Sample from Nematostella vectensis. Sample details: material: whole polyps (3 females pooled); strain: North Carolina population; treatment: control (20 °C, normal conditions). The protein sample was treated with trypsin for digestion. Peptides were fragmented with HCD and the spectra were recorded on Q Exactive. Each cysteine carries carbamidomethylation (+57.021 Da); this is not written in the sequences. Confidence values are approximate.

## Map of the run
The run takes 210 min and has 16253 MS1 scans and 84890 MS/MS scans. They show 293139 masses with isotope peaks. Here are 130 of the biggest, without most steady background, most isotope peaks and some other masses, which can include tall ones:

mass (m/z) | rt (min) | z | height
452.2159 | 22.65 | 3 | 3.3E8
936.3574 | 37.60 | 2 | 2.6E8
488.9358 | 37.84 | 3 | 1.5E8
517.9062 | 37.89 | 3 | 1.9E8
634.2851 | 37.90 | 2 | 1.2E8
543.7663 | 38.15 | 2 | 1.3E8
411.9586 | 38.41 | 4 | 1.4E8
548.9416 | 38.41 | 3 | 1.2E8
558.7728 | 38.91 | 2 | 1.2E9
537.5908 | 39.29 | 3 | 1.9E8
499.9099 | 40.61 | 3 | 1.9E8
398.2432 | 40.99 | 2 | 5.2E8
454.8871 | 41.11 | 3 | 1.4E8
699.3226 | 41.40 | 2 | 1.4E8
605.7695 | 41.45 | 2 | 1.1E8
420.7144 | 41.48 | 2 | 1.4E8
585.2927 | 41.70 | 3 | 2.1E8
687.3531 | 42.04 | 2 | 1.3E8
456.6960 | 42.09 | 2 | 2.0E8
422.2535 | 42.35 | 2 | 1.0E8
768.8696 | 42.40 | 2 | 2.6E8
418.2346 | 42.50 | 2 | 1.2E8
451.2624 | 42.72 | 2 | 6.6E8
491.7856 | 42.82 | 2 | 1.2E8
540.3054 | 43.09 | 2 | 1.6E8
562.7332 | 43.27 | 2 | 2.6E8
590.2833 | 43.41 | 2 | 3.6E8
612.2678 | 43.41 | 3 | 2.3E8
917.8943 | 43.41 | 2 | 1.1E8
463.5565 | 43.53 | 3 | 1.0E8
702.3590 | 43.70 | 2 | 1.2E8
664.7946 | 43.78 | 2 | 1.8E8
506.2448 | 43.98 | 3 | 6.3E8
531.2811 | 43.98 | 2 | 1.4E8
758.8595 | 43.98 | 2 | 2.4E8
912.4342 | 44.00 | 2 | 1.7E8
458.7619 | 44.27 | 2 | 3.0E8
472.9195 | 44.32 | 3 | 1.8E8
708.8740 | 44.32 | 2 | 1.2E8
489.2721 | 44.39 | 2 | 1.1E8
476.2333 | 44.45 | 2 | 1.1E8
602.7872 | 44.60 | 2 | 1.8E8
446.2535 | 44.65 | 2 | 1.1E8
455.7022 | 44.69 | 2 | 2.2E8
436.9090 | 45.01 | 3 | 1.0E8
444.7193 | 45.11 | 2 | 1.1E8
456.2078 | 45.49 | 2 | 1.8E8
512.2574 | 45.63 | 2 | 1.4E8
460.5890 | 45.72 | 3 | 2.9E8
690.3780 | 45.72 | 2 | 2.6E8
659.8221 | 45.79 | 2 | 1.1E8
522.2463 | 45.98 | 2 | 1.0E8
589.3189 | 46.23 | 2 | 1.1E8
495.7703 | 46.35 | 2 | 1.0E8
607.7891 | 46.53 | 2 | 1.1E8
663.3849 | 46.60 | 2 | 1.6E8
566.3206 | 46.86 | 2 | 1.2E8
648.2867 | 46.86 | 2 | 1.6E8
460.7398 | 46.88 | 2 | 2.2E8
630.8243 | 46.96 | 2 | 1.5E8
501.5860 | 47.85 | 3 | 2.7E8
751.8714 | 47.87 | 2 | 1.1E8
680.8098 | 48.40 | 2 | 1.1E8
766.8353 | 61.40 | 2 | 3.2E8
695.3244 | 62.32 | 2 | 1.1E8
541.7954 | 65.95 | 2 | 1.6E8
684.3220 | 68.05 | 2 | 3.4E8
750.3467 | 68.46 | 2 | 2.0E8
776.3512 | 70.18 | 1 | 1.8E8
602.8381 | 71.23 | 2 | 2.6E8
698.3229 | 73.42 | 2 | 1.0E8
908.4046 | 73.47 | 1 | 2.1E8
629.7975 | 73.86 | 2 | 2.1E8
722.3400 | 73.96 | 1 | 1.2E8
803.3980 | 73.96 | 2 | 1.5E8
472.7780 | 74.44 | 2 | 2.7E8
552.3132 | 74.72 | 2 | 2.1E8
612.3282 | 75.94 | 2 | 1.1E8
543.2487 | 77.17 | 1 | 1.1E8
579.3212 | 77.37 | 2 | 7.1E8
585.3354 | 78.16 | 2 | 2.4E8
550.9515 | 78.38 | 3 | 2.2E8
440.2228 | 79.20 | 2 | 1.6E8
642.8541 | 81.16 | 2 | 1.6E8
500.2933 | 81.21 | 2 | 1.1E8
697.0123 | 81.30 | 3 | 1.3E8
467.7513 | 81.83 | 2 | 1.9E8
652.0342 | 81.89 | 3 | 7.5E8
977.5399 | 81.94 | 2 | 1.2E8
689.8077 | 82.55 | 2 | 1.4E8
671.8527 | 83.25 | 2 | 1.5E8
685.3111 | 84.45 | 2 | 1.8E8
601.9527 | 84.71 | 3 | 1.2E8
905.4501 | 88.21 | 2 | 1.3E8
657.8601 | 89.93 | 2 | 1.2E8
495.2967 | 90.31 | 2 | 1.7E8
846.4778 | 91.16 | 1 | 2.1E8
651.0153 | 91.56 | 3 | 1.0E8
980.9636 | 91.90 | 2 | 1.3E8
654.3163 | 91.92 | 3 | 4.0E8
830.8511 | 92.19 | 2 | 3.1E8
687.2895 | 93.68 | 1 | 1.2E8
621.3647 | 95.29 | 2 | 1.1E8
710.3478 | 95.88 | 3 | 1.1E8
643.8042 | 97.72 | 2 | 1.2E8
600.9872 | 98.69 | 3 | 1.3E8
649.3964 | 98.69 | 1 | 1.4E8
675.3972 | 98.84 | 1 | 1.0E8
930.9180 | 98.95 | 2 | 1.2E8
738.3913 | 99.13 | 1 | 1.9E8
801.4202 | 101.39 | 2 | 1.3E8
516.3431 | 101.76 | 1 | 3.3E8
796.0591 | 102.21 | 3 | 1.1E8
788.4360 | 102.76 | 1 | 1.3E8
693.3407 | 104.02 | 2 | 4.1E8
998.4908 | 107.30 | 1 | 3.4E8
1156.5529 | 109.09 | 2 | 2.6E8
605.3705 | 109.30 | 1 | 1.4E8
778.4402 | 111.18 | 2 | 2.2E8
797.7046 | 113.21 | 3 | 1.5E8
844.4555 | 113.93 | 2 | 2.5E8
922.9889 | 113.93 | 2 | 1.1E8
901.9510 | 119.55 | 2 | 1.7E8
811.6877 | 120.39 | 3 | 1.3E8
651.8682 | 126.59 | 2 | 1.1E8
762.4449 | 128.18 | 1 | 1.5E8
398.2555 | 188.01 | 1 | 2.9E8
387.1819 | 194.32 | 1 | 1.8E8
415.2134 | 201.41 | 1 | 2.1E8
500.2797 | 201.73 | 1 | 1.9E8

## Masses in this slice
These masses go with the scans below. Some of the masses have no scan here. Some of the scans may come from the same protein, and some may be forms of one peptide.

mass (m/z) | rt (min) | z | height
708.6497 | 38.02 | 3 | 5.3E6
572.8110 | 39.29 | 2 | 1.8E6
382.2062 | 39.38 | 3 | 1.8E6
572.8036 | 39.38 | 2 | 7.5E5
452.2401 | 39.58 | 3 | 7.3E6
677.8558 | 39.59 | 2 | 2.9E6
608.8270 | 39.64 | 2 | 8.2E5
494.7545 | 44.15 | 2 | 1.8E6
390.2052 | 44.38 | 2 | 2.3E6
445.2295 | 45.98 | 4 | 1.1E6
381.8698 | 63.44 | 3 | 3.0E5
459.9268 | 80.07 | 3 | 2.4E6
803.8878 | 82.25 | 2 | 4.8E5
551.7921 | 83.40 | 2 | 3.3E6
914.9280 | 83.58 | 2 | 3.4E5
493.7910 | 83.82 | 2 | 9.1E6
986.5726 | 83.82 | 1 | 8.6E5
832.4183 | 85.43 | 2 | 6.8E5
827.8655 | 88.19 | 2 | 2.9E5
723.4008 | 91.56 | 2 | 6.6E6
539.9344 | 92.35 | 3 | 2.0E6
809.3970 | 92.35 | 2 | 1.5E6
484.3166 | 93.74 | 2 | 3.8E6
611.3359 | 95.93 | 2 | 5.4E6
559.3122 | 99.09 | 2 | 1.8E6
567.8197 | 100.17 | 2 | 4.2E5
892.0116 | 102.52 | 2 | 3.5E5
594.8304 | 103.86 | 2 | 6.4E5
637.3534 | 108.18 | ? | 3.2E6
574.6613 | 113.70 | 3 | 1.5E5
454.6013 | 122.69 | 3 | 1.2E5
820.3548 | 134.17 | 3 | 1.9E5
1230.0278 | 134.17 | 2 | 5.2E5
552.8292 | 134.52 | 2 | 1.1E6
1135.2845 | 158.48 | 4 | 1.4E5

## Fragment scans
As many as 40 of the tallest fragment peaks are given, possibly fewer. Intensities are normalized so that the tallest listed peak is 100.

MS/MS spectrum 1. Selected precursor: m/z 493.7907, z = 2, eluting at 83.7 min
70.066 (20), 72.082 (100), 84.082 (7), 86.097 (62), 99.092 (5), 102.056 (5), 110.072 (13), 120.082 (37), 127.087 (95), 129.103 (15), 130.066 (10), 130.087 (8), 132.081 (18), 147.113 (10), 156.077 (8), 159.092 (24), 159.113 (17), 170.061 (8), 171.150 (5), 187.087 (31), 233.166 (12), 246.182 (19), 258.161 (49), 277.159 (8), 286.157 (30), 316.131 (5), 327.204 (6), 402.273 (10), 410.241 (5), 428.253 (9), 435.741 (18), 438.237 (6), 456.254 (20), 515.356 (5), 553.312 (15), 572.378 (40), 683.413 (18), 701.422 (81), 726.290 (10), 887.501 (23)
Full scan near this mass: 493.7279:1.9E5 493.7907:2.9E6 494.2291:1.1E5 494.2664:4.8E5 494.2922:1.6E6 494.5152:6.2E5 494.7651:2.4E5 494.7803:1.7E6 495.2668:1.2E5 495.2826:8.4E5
Candidate: VWEGLGVVK, firm
Peak assignments: 72.08 [imm(V)], 84.08 [imm(K-NH3)], 86.10 [imm(L/I)], 102.06 [imm(E)], 129.10 [y1-H2O], 130.09 [y1-NH3], 147.11 [y1], 159.09 [imm(W)], 246.18 [y2], 258.16 [a2], 286.16 [b2], 316.13 [internal WE], 327.20 [internal GLGV], 402.27 [y4], 435.74 [y8-NH3²⁺], 515.36 [y5], 572.38 [y6], 683.41 [y7-H2O], 701.42 [y7], 887.50 [y8]

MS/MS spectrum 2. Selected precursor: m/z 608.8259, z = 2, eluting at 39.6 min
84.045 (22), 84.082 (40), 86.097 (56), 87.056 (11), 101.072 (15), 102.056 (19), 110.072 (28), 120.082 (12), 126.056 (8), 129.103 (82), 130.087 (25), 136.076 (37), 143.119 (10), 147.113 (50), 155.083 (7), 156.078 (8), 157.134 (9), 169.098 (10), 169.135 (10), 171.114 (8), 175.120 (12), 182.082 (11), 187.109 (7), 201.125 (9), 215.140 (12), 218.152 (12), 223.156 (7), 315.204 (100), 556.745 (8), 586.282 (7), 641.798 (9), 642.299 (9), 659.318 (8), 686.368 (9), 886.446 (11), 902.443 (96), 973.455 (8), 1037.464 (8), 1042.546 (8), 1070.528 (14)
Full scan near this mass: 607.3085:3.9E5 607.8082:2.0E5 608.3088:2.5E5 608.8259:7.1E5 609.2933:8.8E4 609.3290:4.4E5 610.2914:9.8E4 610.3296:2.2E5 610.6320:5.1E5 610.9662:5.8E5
Candidate: RVMLGETDPAK, fair
Peak assignments: 84.05 [imm(E-H2O)], 84.08 [imm(K-NH3)], 86.10 [imm(L/I)], 102.06 [imm(E)], 129.10 [y1-H2O], 130.09 [y1-NH3], 143.12 [internal LG-CO], 147.11 [y1], 169.10 [internal PA], 171.11 [internal LG], 201.13 [y2-NH3], 218.15 [y2], 315.20 [y3], 686.37 [b6], 902.44 [b8], 1070.53 [b10]

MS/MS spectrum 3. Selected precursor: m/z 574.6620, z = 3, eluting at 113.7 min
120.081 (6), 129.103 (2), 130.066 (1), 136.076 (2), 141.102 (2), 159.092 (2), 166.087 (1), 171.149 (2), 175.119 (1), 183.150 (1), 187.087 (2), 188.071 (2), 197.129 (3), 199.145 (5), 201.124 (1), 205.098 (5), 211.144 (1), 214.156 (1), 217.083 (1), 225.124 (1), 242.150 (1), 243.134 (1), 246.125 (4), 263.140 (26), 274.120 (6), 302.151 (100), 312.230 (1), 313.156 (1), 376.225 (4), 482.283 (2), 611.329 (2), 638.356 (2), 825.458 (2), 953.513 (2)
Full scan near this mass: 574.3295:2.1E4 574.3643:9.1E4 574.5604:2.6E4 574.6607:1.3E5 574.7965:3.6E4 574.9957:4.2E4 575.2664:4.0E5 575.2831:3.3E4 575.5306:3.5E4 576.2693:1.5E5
Candidate: QIESVVLQTLEGHLR, good
Peak assignments: 175.12 [y1], 214.16 [a2], 225.12 [b2-NH3], 242.15 [b2], 482.28 [y4], 611.33 [y5], 638.36 [b6-H2O], 825.46 [y7], 953.51 [y8]

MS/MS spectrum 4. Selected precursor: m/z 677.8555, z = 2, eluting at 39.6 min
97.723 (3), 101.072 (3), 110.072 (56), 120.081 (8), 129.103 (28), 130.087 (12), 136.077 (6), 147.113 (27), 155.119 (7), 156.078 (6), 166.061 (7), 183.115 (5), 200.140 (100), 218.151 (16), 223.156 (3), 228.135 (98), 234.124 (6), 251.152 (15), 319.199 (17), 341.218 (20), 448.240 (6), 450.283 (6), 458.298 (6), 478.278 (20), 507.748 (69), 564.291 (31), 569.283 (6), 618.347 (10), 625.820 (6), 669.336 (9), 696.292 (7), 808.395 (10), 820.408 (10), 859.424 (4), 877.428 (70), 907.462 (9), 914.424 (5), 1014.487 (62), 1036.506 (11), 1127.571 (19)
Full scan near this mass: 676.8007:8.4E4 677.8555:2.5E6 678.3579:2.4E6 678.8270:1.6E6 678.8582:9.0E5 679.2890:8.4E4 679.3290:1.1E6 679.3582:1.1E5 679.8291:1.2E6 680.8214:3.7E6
Candidate: NIIHGSDAVETAK, firm
Peak assignments: 110.07 [imm(H)], 129.10 [y1-H2O], 130.09 [y1-NH3], 147.11 [y1], 200.14 [a2], 218.15 [y2], 223.16 [internal IH-CO], 228.14 [b2], 251.15 [internal IH], 319.20 [y3], 341.22 [b3], 448.24 [y4], 450.28 [a4], 478.28 [b4], 507.75 [y10²⁺], 564.29 [y11²⁺], 569.28 [b11²⁺], 618.35 [y6], 669.34 [precursor-NH3²⁺], 808.40 [b8], 820.41 [y8], 859.42 [y9-H2O], 877.43 [y9], 907.46 [b9], 1014.49 [y10], 1036.51 [b10], 1127.57 [y11]

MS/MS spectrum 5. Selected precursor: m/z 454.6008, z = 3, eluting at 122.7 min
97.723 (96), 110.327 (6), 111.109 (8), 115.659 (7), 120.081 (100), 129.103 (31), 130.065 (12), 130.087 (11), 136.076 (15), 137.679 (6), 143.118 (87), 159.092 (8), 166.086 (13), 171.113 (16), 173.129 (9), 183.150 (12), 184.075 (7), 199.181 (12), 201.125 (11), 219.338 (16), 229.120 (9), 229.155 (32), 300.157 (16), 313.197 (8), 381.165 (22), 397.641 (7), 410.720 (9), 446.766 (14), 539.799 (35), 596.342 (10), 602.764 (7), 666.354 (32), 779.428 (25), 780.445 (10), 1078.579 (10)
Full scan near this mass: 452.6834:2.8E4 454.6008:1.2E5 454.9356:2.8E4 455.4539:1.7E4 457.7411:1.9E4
Candidate: GLIGEIISRFEK, good
Peak assignments: 120.08 [imm(F)], 129.10 [y1-H2O], 130.09 [y1-NH3], 143.12 [a2], 171.11 [b2], 173.13 [internal IS-CO], 201.13 [internal IS], 300.16 [internal IGE], 446.77 [y7²⁺], 539.80 [y9²⁺], 596.34 [y10²⁺], 666.35 [y5], 779.43 [y6], 1078.58 [y9]

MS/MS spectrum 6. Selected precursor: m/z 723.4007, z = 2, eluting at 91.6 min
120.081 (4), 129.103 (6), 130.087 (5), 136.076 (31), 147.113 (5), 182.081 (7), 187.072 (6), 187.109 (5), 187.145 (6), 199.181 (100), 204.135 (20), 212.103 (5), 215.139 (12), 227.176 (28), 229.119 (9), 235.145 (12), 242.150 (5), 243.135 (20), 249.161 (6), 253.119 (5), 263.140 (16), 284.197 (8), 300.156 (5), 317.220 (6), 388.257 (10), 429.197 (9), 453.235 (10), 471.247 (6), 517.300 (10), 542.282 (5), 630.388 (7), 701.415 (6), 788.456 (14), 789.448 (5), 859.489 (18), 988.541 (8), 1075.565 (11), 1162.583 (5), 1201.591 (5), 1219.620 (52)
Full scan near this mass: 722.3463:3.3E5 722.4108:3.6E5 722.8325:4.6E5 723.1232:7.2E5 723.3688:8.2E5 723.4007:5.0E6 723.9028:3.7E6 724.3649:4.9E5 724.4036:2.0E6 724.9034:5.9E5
Candidate: LIGSSEASAIEAIGK, firm
Peak assignments: 129.10 [y1-H2O], 130.09 [y1-NH3], 147.11 [y1], 187.11 [y2-NH3], 199.18 [a2], 204.14 [y2], 215.14 [internal IE-CO], 227.18 [b2], 242.15 [internal AIG], 243.14 [internal IE], 284.20 [b3], 317.22 [y3], 388.26 [y4], 517.30 [y5], 630.39 [y6], 701.42 [y7], 788.46 [y8], 859.49 [y9], 988.54 [y10], 1075.57 [y11], 1219.62 [y13]

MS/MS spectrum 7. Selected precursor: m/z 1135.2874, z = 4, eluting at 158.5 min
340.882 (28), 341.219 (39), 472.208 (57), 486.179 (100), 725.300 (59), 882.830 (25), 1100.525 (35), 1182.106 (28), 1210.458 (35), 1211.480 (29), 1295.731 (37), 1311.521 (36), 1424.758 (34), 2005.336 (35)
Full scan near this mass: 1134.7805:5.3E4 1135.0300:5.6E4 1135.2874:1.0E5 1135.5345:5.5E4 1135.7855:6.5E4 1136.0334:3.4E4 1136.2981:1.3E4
Candidate: NIIHGSDAVETAKEEIALWFKDDELVDWTPCNNPWMYE selected as M+2, tentative
Peak assignments: 341.22 [b3], 486.18 [internal PCNN], 725.30 [y5], 1210.46 [y9], 1311.52 [y10]

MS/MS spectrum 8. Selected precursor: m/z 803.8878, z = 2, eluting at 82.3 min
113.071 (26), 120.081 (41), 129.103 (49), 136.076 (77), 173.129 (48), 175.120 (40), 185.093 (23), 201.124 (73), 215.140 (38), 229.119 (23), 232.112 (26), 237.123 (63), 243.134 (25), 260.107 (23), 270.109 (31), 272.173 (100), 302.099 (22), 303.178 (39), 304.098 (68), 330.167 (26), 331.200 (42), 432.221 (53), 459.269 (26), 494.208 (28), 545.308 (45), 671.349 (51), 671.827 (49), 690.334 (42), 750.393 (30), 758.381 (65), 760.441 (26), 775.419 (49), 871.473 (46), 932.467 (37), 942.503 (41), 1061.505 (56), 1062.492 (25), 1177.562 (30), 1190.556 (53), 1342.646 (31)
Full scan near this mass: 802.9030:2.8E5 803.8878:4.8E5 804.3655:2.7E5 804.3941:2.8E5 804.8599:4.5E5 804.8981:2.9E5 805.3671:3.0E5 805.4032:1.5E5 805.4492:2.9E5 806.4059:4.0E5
Candidate: TYPDGMALSPDGVQR, firm
Peak assignments: 136.08 [imm(Y)], 175.12 [y1], 237.12 [a2], 260.11 [internal GMA], 270.11 [internal PDG], 303.18 [y2], 459.27 [y4], 671.35 [y6], 671.83 [y13²⁺], 758.38 [y7], 871.47 [y8], 942.50 [y9], 1342.65 [y13]
Likely interfering peptide: GMDLEECQVIEQR (2+, m/z 803.87): 304.10 [b3], 432.22 [y3], 545.31 [y4], 932.47 [y7], 1061.51 [y8], 1190.56 [y9]

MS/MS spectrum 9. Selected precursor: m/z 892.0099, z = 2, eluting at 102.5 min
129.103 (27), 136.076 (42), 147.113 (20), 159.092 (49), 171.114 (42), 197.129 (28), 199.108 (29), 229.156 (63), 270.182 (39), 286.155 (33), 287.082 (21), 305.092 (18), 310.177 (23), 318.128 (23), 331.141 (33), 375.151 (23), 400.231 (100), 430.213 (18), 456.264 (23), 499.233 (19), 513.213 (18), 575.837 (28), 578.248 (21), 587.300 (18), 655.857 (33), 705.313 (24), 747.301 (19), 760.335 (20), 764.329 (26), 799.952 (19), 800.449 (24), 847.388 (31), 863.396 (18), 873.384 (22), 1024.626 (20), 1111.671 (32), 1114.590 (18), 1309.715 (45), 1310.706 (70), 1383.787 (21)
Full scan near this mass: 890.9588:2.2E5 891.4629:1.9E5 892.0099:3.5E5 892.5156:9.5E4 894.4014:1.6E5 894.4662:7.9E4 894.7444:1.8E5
Candidate: ALTGTDLSGVLNKIPGAR, tentative
Peak assignments: 286.16 [y3-NH3], 400.23 [y4], 799.95 [y16²⁺], 800.45 [y16²⁺ 13C], 1024.63 [y10], 1111.67 [y11], 1383.79 [b14]

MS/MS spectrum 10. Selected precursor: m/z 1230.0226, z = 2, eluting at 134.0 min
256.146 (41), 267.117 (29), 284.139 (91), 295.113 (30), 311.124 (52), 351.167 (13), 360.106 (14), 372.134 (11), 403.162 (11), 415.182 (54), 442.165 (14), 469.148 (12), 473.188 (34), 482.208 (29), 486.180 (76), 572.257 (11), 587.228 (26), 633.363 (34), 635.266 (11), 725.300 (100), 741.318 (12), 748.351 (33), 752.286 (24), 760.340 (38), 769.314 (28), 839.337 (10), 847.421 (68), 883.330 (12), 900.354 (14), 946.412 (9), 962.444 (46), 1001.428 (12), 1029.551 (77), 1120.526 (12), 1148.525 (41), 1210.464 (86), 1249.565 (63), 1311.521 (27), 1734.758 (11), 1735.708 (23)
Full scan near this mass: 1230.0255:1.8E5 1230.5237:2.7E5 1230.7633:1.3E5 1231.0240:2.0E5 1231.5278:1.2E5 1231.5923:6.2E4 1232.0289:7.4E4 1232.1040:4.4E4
Candidate: FKDDELVDWTPCNNPWMYE, firm
Peak assignments: 256.15 [internal PW-CO], 267.12 [internal MY-CO], 284.14 [internal PW], 295.11 [internal MY], 311.12 [y2], 360.11 [internal DDE], 372.13 [internal PCN], 403.16 [internal DWT], 415.18 [internal PWM], 442.17 [y3], 473.19 [internal DDEL], 486.18 [internal PCNN], 635.27 [b5], 725.30 [y5], 748.35 [b6], 839.34 [y6], 847.42 [b7], 962.44 [b8], 1120.53 [a9], 1148.53 [b9], 1210.46 [y9], 1249.57 [b10], 1311.52 [y10], 1734.76 [b14]

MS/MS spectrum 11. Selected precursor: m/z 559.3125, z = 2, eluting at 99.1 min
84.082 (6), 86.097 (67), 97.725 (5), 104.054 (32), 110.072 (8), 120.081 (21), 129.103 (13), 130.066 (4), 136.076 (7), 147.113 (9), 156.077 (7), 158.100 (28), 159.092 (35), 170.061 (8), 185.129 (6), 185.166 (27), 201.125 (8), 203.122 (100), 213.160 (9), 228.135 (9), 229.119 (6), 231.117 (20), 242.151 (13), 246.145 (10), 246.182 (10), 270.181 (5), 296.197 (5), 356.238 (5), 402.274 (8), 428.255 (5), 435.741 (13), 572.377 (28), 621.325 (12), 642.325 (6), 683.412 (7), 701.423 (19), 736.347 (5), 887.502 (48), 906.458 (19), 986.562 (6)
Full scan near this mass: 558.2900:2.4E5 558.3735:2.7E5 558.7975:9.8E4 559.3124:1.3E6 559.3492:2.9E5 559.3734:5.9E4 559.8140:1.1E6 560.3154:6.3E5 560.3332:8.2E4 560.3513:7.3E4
Compared with scan 1, the neutral mass is about 131.04 Da heavier. Shared peaks include scan 1's y1, y2, y4, y6, y7 and y8.
Candidate: MVWEGLGVVK, firm
Peak assignments: 84.08 [imm(K-NH3)], 86.10 [imm(L/I)], 104.05 [imm(M)], 129.10 [y1-H2O], 147.11 [y1], 159.09 [imm(W)], 203.12 [a2], 228.14 [internal GLG], 231.12 [b2], 246.18 [y2], 270.18 [internal LGV], 402.27 [y4], 435.74 [y8-NH3²⁺], 572.38 [y6], 683.41 [y7-H2O], 701.42 [y7], 887.50 [y8], 986.56 [y9]

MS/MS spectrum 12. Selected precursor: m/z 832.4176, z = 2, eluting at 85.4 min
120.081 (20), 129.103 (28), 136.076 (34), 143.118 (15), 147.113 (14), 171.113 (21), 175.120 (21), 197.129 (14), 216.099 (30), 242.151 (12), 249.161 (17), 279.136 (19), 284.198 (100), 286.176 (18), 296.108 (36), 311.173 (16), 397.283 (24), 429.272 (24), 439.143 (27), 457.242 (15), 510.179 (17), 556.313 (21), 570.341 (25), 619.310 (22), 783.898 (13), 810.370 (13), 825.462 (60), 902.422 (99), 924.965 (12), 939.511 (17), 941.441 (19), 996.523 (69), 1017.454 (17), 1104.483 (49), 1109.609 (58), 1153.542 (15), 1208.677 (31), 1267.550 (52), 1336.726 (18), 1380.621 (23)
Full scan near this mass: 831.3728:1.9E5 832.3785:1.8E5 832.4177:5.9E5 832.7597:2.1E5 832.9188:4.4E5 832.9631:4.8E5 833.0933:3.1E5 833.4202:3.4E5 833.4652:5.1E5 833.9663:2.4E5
Candidate: GLILYSDPADTGGQEK, firm
Peak assignments: 129.10 [y1-H2O], 136.08 [imm(Y)], 143.12 [a2], 147.11 [y1], 171.11 [b2], 216.10 [internal TGG], 284.20 [b3], 397.28 [b4], 619.31 [y6], 902.42 [y9], 1017.45 [y10], 1104.48 [y11], 1267.55 [y12], 1380.62 [y13]

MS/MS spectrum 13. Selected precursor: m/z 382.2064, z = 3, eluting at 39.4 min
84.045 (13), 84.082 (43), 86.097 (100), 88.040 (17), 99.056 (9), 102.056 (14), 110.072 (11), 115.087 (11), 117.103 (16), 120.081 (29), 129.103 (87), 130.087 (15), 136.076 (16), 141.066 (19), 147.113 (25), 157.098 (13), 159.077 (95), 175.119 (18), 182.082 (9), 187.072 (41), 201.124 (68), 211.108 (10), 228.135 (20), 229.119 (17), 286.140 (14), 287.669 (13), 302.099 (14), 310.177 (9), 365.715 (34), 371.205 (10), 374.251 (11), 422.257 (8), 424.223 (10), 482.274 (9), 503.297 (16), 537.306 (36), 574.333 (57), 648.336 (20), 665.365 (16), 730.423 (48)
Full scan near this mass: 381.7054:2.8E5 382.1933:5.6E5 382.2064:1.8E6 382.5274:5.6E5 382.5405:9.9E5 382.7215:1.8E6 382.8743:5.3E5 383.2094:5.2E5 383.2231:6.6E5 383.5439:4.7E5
Candidate: DADIGVAEAKR, firm
Peak assignments: 84.05 [imm(E-H2O)], 84.08 [imm(K-NH3)], 86.10 [imm(L/I)], 88.04 [a1], 102.06 [imm(E)], 129.10 [internal GV-CO], 157.10 [internal GV], 159.08 [a2], 175.12 [y1], 187.07 [b2], 201.12 [internal DI-CO], 228.14 [internal GVA], 229.12 [internal DI], 286.14 [internal DIG], 287.67 [y5²⁺], 302.10 [b3], 365.72 [y7²⁺], 374.25 [y3], 422.26 [y8²⁺], 503.30 [y4], 574.33 [y5], 730.42 [y7]

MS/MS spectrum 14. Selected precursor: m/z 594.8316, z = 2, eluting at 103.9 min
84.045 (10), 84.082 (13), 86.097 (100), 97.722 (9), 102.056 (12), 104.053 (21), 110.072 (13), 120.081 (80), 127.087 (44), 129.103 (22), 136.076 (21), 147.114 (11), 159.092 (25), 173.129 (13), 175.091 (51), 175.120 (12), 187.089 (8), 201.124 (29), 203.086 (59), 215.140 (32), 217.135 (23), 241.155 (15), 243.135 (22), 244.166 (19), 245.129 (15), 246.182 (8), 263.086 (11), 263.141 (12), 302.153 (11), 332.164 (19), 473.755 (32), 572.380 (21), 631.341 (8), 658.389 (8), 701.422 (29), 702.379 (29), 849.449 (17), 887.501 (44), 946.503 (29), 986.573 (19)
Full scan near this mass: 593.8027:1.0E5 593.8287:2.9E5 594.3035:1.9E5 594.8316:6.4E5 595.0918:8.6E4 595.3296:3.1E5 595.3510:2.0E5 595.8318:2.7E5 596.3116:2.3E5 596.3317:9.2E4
Relative to scan 11, the neutral mass is about 71.04 Da heavier. Recurring here: that scan's y1, y2, y6, y7, y8 and y9. Shifted by that mass: scan 11's b2 to 302.15 (b3 here).
Candidate: AMVWEGLGVVK, firm
Peak assignments: 84.05 [imm(E-H2O)], 84.08 [imm(K-NH3)], 86.10 [imm(L/I)], 102.06 [imm(E)], 104.05 [imm(M)], 129.10 [y1-H2O], 147.11 [y1], 159.09 [imm(W)], 175.09 [a2], 203.09 [b2], 246.18 [y2], 302.15 [b3], 572.38 [y6], 701.42 [y7], 887.50 [y8], 986.57 [y9]

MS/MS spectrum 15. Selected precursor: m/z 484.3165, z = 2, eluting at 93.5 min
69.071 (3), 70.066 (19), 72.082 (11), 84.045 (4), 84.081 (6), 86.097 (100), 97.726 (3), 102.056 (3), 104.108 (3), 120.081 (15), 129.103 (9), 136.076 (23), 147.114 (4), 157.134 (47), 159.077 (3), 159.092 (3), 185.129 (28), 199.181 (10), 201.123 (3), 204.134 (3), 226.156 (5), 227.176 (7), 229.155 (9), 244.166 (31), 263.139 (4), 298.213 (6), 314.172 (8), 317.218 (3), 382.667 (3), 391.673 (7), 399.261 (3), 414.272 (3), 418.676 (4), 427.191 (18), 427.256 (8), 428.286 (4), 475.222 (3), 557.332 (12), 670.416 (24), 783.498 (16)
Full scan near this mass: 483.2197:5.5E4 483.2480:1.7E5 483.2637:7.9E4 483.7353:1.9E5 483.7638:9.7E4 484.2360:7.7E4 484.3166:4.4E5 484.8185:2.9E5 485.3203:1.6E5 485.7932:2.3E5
Candidate: ALILEALPK, firm
Peak assignments: 70.07 [imm(P)], 84.05 [imm(E-H2O)], 84.08 [imm(K-NH3)], 86.10 [imm(L/I)], 102.06 [imm(E)], 129.10 [y1-H2O], 147.11 [y1], 157.13 [a2], 185.13 [b2], 199.18 [internal LI-CO], 226.16 [y2-H2O], 227.18 [internal LI], 244.17 [y2], 298.21 [b3], 314.17 [internal LEA], 427.26 [internal ILEA], 428.29 [y4], 557.33 [y5], 670.42 [y6], 783.50 [y7]

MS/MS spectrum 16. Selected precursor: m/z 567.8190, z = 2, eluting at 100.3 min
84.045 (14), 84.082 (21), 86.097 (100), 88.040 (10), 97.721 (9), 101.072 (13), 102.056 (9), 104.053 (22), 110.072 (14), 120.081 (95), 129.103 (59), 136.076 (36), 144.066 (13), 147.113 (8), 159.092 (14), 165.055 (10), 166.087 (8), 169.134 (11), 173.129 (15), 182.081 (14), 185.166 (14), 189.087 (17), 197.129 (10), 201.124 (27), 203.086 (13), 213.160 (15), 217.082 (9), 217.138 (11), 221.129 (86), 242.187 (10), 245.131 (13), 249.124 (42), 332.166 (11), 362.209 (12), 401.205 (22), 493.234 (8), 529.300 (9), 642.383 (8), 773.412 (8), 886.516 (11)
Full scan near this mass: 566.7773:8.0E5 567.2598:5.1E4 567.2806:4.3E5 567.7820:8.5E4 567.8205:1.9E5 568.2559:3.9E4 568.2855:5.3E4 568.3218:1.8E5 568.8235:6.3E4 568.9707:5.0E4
Candidate: TFLMIKPDAV, firm
Peak assignments: 84.08 [imm(K-NH3)], 86.10 [imm(L/I)], 88.04 [imm(D)], 104.05 [imm(M)], 120.08 [imm(F)], 217.14 [internal LM-CO], 221.13 [a2], 242.19 [internal IK], 245.13 [internal LM], 249.12 [b2], 362.21 [b3], 401.21 [y4], 529.30 [y5], 642.38 [y6], 886.52 [y8]

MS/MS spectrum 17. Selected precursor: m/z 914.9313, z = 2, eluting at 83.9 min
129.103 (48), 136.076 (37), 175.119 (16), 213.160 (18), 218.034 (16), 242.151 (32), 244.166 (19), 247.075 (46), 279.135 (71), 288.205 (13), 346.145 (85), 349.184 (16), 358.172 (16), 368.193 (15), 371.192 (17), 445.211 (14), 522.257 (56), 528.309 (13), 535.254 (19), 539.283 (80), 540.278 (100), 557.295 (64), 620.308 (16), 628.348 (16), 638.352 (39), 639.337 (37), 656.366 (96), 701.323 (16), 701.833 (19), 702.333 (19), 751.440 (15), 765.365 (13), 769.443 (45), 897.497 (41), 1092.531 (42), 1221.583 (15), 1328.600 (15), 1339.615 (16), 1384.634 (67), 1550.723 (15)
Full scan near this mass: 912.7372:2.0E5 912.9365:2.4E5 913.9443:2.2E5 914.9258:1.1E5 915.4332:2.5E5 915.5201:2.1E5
Candidate: MDVVYETQTNIADSSR, firm
Peak assignments: 136.08 [imm(Y)], 175.12 [y1], 247.08 [b2], 346.15 [b3], 349.18 [y3], 445.21 [b4], 535.25 [y5], 1092.53 [y10], 1221.58 [y11], 1384.63 [y12]

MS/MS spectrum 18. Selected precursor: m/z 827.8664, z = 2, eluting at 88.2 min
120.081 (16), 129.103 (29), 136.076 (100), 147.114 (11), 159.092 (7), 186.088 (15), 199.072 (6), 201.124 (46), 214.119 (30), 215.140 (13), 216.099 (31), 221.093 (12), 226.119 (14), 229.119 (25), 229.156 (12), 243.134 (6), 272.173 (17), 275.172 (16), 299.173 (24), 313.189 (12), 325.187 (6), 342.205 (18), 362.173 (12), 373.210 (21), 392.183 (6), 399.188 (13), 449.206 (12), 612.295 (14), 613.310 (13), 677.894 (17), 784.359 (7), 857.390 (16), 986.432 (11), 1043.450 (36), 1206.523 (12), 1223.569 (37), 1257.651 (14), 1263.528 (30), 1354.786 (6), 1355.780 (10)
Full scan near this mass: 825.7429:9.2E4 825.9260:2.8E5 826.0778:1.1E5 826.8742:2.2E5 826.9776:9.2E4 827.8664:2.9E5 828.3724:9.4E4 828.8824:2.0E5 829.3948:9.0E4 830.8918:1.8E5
Candidate: DLYGYGESYNSMAGK, firm
Peak assignments: 129.10 [y1-H2O], 136.08 [imm(Y)], 147.11 [y1], 201.12 [a2], 221.09 [internal YG], 229.12 [b2], 275.17 [y3], 392.18 [b3], 449.21 [b4], 857.39 [y8], 986.43 [y9], 1043.45 [y10], 1206.52 [y11], 1263.53 [y12]

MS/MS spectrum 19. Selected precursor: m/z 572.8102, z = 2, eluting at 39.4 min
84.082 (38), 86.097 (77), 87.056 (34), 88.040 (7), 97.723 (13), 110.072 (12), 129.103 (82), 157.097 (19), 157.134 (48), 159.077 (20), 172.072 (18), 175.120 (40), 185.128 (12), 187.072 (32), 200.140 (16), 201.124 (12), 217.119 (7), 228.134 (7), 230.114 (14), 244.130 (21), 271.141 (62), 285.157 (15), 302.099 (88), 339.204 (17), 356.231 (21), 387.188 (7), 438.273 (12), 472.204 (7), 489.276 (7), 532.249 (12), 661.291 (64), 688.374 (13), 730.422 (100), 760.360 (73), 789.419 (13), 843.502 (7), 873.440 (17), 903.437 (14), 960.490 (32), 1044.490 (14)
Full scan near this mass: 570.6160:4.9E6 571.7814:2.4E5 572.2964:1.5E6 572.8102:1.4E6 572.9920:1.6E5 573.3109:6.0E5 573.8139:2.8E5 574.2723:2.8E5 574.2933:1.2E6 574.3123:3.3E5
Candidate: AIGNTAQNSLR, fair or DADIGVAEAKR, speculative
The evidence is split between these peptides.
Peak assignments (best match): 86.10 [imm(L/I)], 87.06 [imm(N)], 157.13 [a2], 175.12 [y1], 185.13 [b2], 285.16 [internal IGN], 489.28 [y4], 688.37 [y6], 789.42 [y7], 960.49 [y9]
Likely interfering peptide: VGNLVENNER (2+, m/z 572.30): 157.10 [b2], 271.14 [b3], 532.25 [y4], 661.29 [y5], 760.36 [y6], 873.44 [y7]

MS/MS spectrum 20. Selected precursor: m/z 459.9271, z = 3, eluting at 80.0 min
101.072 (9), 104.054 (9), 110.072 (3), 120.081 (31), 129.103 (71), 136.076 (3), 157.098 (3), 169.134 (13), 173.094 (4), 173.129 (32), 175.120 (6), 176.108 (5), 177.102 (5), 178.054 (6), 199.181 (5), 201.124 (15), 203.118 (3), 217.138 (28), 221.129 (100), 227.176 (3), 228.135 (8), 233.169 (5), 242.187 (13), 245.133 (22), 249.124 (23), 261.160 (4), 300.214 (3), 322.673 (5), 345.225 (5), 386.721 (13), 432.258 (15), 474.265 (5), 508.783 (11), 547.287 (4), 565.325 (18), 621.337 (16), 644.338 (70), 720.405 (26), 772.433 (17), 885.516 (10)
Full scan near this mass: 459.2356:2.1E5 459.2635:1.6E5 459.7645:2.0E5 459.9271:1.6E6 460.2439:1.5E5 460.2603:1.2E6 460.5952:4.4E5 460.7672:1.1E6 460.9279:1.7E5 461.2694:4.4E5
Against scan 16, the neutral mass is about 243.14 Da heavier. Shared peaks include that scan's b2. Shifted by that mass: scan 16's y4 to 644.34 (y6 here), y5 to 772.43 (y7 here), y6 to 885.52 (y8 here).
Candidate: TFLMIKPDAVSR, firm
Peak assignments: 104.05 [imm(M)], 120.08 [imm(F)], 175.12 [y1], 217.14 [internal LM-CO], 221.13 [a2], 242.19 [internal IK], 245.13 [internal LM], 249.12 [b2], 261.16 [internal FL], 322.67 [y6²⁺], 386.72 [y7²⁺], 432.26 [y4], 508.78 [y9²⁺], 547.29 [y5], 565.33 [y10²⁺], 644.34 [y6], 772.43 [y7], 885.52 [y8]

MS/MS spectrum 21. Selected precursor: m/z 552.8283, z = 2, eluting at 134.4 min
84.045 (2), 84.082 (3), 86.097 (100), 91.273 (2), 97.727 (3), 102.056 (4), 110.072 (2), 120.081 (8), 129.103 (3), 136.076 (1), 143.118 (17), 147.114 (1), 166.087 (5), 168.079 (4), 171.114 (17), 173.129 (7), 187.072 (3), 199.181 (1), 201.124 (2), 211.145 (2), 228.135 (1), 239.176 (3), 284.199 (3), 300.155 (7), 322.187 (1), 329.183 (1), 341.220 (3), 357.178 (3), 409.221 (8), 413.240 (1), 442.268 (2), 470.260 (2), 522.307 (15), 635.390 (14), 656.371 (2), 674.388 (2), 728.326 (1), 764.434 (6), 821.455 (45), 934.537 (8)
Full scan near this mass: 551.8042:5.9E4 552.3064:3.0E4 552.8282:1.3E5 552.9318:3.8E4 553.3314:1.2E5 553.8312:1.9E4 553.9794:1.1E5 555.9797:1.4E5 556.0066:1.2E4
Relative to scan 5, this peptide measures about 257.14 Da lighter. The peaks in common include scan 5's b2. Shifted by that mass: scan 5's y5 to 409.22 (y3 here), y9 to 821.46 (y7 here).
Candidate: GLIGEIISRF, firm
Peak assignments: 84.05 [imm(E-H2O)], 86.10 [imm(L/I)], 102.06 [imm(E)], 120.08 [imm(F)], 143.12 [a2], 166.09 [y1], 171.11 [b2], 173.13 [internal IS-CO], 187.07 [internal GE], 201.12 [internal IS], 284.20 [b3], 300.16 [internal IGE], 322.19 [y2], 341.22 [b4], 409.22 [y3], 413.24 [internal LIGE], 442.27 [a5], 470.26 [b5], 522.31 [y4], 635.39 [y5], 764.43 [y6], 821.46 [y7], 934.54 [y8]

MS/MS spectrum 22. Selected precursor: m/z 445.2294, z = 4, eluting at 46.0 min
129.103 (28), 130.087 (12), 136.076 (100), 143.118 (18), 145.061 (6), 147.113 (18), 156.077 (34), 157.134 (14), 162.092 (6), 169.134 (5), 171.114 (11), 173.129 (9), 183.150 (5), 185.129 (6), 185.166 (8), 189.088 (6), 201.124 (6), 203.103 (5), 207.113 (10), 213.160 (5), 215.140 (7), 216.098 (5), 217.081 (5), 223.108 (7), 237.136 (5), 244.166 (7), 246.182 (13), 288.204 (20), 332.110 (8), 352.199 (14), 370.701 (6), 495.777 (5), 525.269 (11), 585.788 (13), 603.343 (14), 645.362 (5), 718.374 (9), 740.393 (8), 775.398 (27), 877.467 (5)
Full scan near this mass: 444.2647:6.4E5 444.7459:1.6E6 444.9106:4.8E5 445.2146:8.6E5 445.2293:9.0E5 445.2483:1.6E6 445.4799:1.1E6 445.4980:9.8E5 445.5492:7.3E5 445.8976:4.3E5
Candidate: unassigned

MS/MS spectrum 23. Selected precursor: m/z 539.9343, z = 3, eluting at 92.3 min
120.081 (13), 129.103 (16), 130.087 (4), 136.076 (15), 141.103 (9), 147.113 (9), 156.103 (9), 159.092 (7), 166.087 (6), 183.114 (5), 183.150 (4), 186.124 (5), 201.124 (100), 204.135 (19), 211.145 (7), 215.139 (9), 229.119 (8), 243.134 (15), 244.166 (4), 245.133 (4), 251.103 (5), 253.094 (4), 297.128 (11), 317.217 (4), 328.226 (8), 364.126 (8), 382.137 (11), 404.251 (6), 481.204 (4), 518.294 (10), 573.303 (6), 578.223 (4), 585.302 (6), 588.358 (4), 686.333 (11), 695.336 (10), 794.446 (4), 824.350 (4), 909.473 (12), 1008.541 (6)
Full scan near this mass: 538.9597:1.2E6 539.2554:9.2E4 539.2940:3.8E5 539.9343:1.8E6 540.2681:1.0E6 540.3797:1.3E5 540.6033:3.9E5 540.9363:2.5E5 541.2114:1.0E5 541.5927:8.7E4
Candidate: DIEDHVDYLNSLGK, firm
Peak assignments: 129.10 [y1-H2O], 130.09 [y1-NH3], 136.08 [imm(Y)], 147.11 [y1], 186.12 [y2-H2O], 201.12 [a2], 204.14 [y2], 215.14 [internal IE-CO], 229.12 [b2], 243.13 [internal IE], 253.09 [internal DH], 317.22 [y3], 364.13 [internal EDH-H2O], 382.14 [internal EDH], 404.25 [y4], 481.20 [internal EDHV], 518.29 [y5], 573.30 [y10²⁺], 686.33 [y12-H2O²⁺], 695.34 [y12²⁺], 794.45 [y7], 824.35 [b7], 909.47 [y8], 1008.54 [y9]

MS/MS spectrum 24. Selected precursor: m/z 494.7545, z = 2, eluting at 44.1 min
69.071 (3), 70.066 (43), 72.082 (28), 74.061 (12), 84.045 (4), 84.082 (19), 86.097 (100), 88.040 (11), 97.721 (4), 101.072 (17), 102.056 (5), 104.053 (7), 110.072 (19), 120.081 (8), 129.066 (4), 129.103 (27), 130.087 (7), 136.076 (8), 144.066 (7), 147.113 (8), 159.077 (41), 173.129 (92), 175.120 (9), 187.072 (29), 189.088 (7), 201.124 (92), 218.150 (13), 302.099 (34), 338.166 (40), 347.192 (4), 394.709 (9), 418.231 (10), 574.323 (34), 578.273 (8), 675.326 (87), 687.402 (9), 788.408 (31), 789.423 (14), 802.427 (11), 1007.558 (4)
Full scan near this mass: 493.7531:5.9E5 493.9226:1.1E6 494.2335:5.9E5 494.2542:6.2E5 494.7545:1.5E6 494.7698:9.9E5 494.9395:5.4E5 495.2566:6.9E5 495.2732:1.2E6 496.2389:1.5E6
Compared with scan 13, the neutral mass is about 156.10 Da lighter. Recurring here: scan 13's b2 and b3. Moved by the same mass: that scan's y3 to 218.15 (y2 here), y4 to 347.19 (y3 here), y5 to 418.23 (y4 here), y7 to 574.32 (y6 here).
Candidate: DADIGVAEAK, firm
Peak assignments: 72.08 [imm(V)], 84.05 [imm(E-H2O)], 84.08 [imm(K-NH3)], 86.10 [imm(L/I)], 88.04 [a1], 102.06 [imm(E)], 129.10 [y1-H2O], 130.09 [y1-NH3], 147.11 [y1], 159.08 [a2], 187.07 [b2], 201.12 [y2-NH3], 218.15 [y2], 302.10 [b3], 347.19 [y3], 418.23 [y4], 574.32 [y6], 687.40 [y7], 802.43 [y8]

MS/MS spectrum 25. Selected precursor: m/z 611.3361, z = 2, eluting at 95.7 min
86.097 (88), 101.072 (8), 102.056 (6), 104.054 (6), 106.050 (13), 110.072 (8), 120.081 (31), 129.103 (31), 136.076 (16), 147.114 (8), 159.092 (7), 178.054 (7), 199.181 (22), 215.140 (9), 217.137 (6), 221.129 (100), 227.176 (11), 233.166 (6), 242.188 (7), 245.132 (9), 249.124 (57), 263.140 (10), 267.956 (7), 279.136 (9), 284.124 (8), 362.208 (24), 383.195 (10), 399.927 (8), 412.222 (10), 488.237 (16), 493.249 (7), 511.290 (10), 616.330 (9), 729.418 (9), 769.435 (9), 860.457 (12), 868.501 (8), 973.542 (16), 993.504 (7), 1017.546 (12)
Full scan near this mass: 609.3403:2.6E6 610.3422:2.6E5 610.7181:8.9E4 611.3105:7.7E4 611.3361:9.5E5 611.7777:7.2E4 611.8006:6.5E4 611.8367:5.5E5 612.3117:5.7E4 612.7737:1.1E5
Relative to scan 16, the neutral mass is about 87.03 Da heavier. Recurring here: scan 16's b2 and b3. Shifted by that mass: scan 16's y4 to 488.24 (y5 here), y5 to 616.33 (y6 here), y6 to 729.42 (y7 here), y8 to 973.54 (y9 here).
Candidate: TFLMIKPDAVS, firm
Peak assignments: 86.10 [imm(L/I)], 104.05 [imm(M)], 106.05 [y1], 120.08 [imm(F)], 217.14 [internal LM-CO], 221.13 [a2], 242.19 [internal IK], 245.13 [internal LM], 249.12 [b2], 284.12 [internal PDA], 362.21 [b3], 383.20 [internal PDAV], 412.22 [internal KPDA], 488.24 [y5], 493.25 [b4], 616.33 [y6], 729.42 [y7], 860.46 [y8], 973.54 [y9], 1017.55 [b9]

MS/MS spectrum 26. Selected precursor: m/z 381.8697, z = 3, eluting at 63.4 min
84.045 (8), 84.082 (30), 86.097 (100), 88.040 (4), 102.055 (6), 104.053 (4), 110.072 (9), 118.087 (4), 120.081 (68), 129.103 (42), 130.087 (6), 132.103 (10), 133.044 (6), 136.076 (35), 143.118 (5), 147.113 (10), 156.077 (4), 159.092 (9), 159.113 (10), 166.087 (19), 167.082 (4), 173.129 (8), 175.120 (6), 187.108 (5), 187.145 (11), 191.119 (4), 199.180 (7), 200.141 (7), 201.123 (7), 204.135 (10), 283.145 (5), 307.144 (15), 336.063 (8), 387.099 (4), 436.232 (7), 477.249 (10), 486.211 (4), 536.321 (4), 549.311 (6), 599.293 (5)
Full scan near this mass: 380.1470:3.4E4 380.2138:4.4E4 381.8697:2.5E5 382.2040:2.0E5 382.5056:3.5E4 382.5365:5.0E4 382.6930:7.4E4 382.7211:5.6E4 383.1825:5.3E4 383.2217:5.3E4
Candidate: LKFYDGLCK, good
Peak assignments: 84.08 [imm(K-NH3)], 86.10 [imm(L/I)], 88.04 [imm(D)], 120.08 [imm(F)], 129.10 [y1-H2O], 130.09 [y1-NH3], 133.04 [imm(C(cam))], 136.08 [imm(Y)], 147.11 [y1], 307.14 [y2], 477.25 [y4]

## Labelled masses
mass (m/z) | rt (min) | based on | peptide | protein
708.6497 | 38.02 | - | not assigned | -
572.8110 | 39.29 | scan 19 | AIGNTAQNSLR (uncertain) | -
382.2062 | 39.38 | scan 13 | DADIGVAEAKR | Band 7 domain-containing protein (A7SF43)
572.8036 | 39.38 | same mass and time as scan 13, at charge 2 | DADIGVAEAKR | Band 7 domain-containing protein (A7SF43)
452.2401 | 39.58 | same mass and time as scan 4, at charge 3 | NIIHGSDAVETAK | Nucleoside diphosphate kinase (A7SE68)
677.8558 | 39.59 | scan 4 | NIIHGSDAVETAK | Nucleoside diphosphate kinase (A7SE68)
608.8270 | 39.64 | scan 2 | RVMLGETDPAK (uncertain) | Nucleoside diphosphate kinase (A7SE68), if the peptide is right
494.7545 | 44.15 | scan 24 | DADIGVAEAK | Band 7 domain-containing protein (A7SF43)
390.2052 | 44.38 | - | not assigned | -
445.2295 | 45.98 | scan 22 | not assigned | -
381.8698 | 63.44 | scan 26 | LKFYDGLCK | Nucleoside diphosphate kinase (A7SE68)
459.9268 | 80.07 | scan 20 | TFLMIKPDAVSR | Nucleoside diphosphate kinase (A7SE68)
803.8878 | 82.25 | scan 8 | TYPDGMALSPDGVQR | Aminopeptidase NAALADL1 (A7RZU1)
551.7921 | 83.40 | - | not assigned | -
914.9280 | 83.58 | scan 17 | MDVVYETQTNIADSSR | Band 7 domain-containing protein (A7SF43)
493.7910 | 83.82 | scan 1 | VWEGLGVVK | Nucleoside diphosphate kinase (A7SE68)
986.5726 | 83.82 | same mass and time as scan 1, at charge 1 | VWEGLGVVK | Nucleoside diphosphate kinase (A7SE68)
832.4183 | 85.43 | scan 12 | GLILYSDPADTGGQEK | Aminopeptidase NAALADL1 (A7RZU1)
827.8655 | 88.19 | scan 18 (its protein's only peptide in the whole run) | DLYGYGESYNSMAGK | Cytochrome b5 heme-binding domain-containing protein (A7SHQ1) (rests on one peptide)
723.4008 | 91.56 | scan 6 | LIGSSEASAIEAIGK | Band 7 domain-containing protein (A7SF43)
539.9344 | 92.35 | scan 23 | DIEDHVDYLNSLGK | Band 7 domain-containing protein (A7SF43)
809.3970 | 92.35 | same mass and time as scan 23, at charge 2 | DIEDHVDYLNSLGK | Band 7 domain-containing protein (A7SF43)
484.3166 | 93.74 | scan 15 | ALILEALPK | Band 7 domain-containing protein (A7SF43)
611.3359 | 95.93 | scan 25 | TFLMIKPDAVS | Nucleoside diphosphate kinase (A7SE68)
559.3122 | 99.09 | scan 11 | MVWEGLGVVK | Nucleoside diphosphate kinase (A7SE68)
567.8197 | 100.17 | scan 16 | TFLMIKPDAV | Nucleoside diphosphate kinase (A7SE68)
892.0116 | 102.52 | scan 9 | ALTGTDLSGVLNKIPGAR (uncertain) | Band 7 domain-containing protein (A7SF43), if the peptide is right
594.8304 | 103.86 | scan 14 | AMVWEGLGVVK | Nucleoside diphosphate kinase (A7SE68)
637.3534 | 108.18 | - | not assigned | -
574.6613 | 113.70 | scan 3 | QIESVVLQTLEGHLR | Band 7 domain-containing protein (A7SF43)
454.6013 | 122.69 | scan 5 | GLIGEIISRFEK | Nucleoside diphosphate kinase (A7SE68)
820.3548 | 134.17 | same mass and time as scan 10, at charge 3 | FKDDELVDWTPCNNPWMYE | Nucleoside diphosphate kinase (A7SE68)
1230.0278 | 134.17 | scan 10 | FKDDELVDWTPCNNPWMYE | Nucleoside diphosphate kinase (A7SE68)
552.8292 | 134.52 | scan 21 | GLIGEIISRF | Nucleoside diphosphate kinase (A7SE68)
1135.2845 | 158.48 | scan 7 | NIIHGSDAVETAKEEIALWFKDDELVDWTPCNNPWMYE selected as M+2 (uncertain) | Nucleoside diphosphate kinase (A7SE68), if the peptide is right

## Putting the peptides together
- Scans 1, 4, 5, 10, 11, 14, 16, 20, 21, 25 and 26: 11 peptides of Nucleoside diphosphate kinase (NEMVEDRAFT_v1g169568, A7SE68). These scans cover residues 7-30, 58-66, 75-85, 115-127 and 134-152 of its 152 residues. Scans 2 and 7 may belong here too.
- Scans 3, 6, 13, 15, 17, 23 and 24: 7 peptides of Band 7 domain-containing protein (NEMVEDRAFT_v1g189130, A7SF43). These scans cover residues 98-112, 156-169, 178-188, 202-217, 321-335 and 358-366 of its 427 residues. Scan 9 may belong here too.
- Scans 8 and 12: 2 peptides of Aminopeptidase NAALADL1 (NEMVEDRAFT_v1g99196, A7RZU1). These scans cover residues 145-175 of its 663 residues.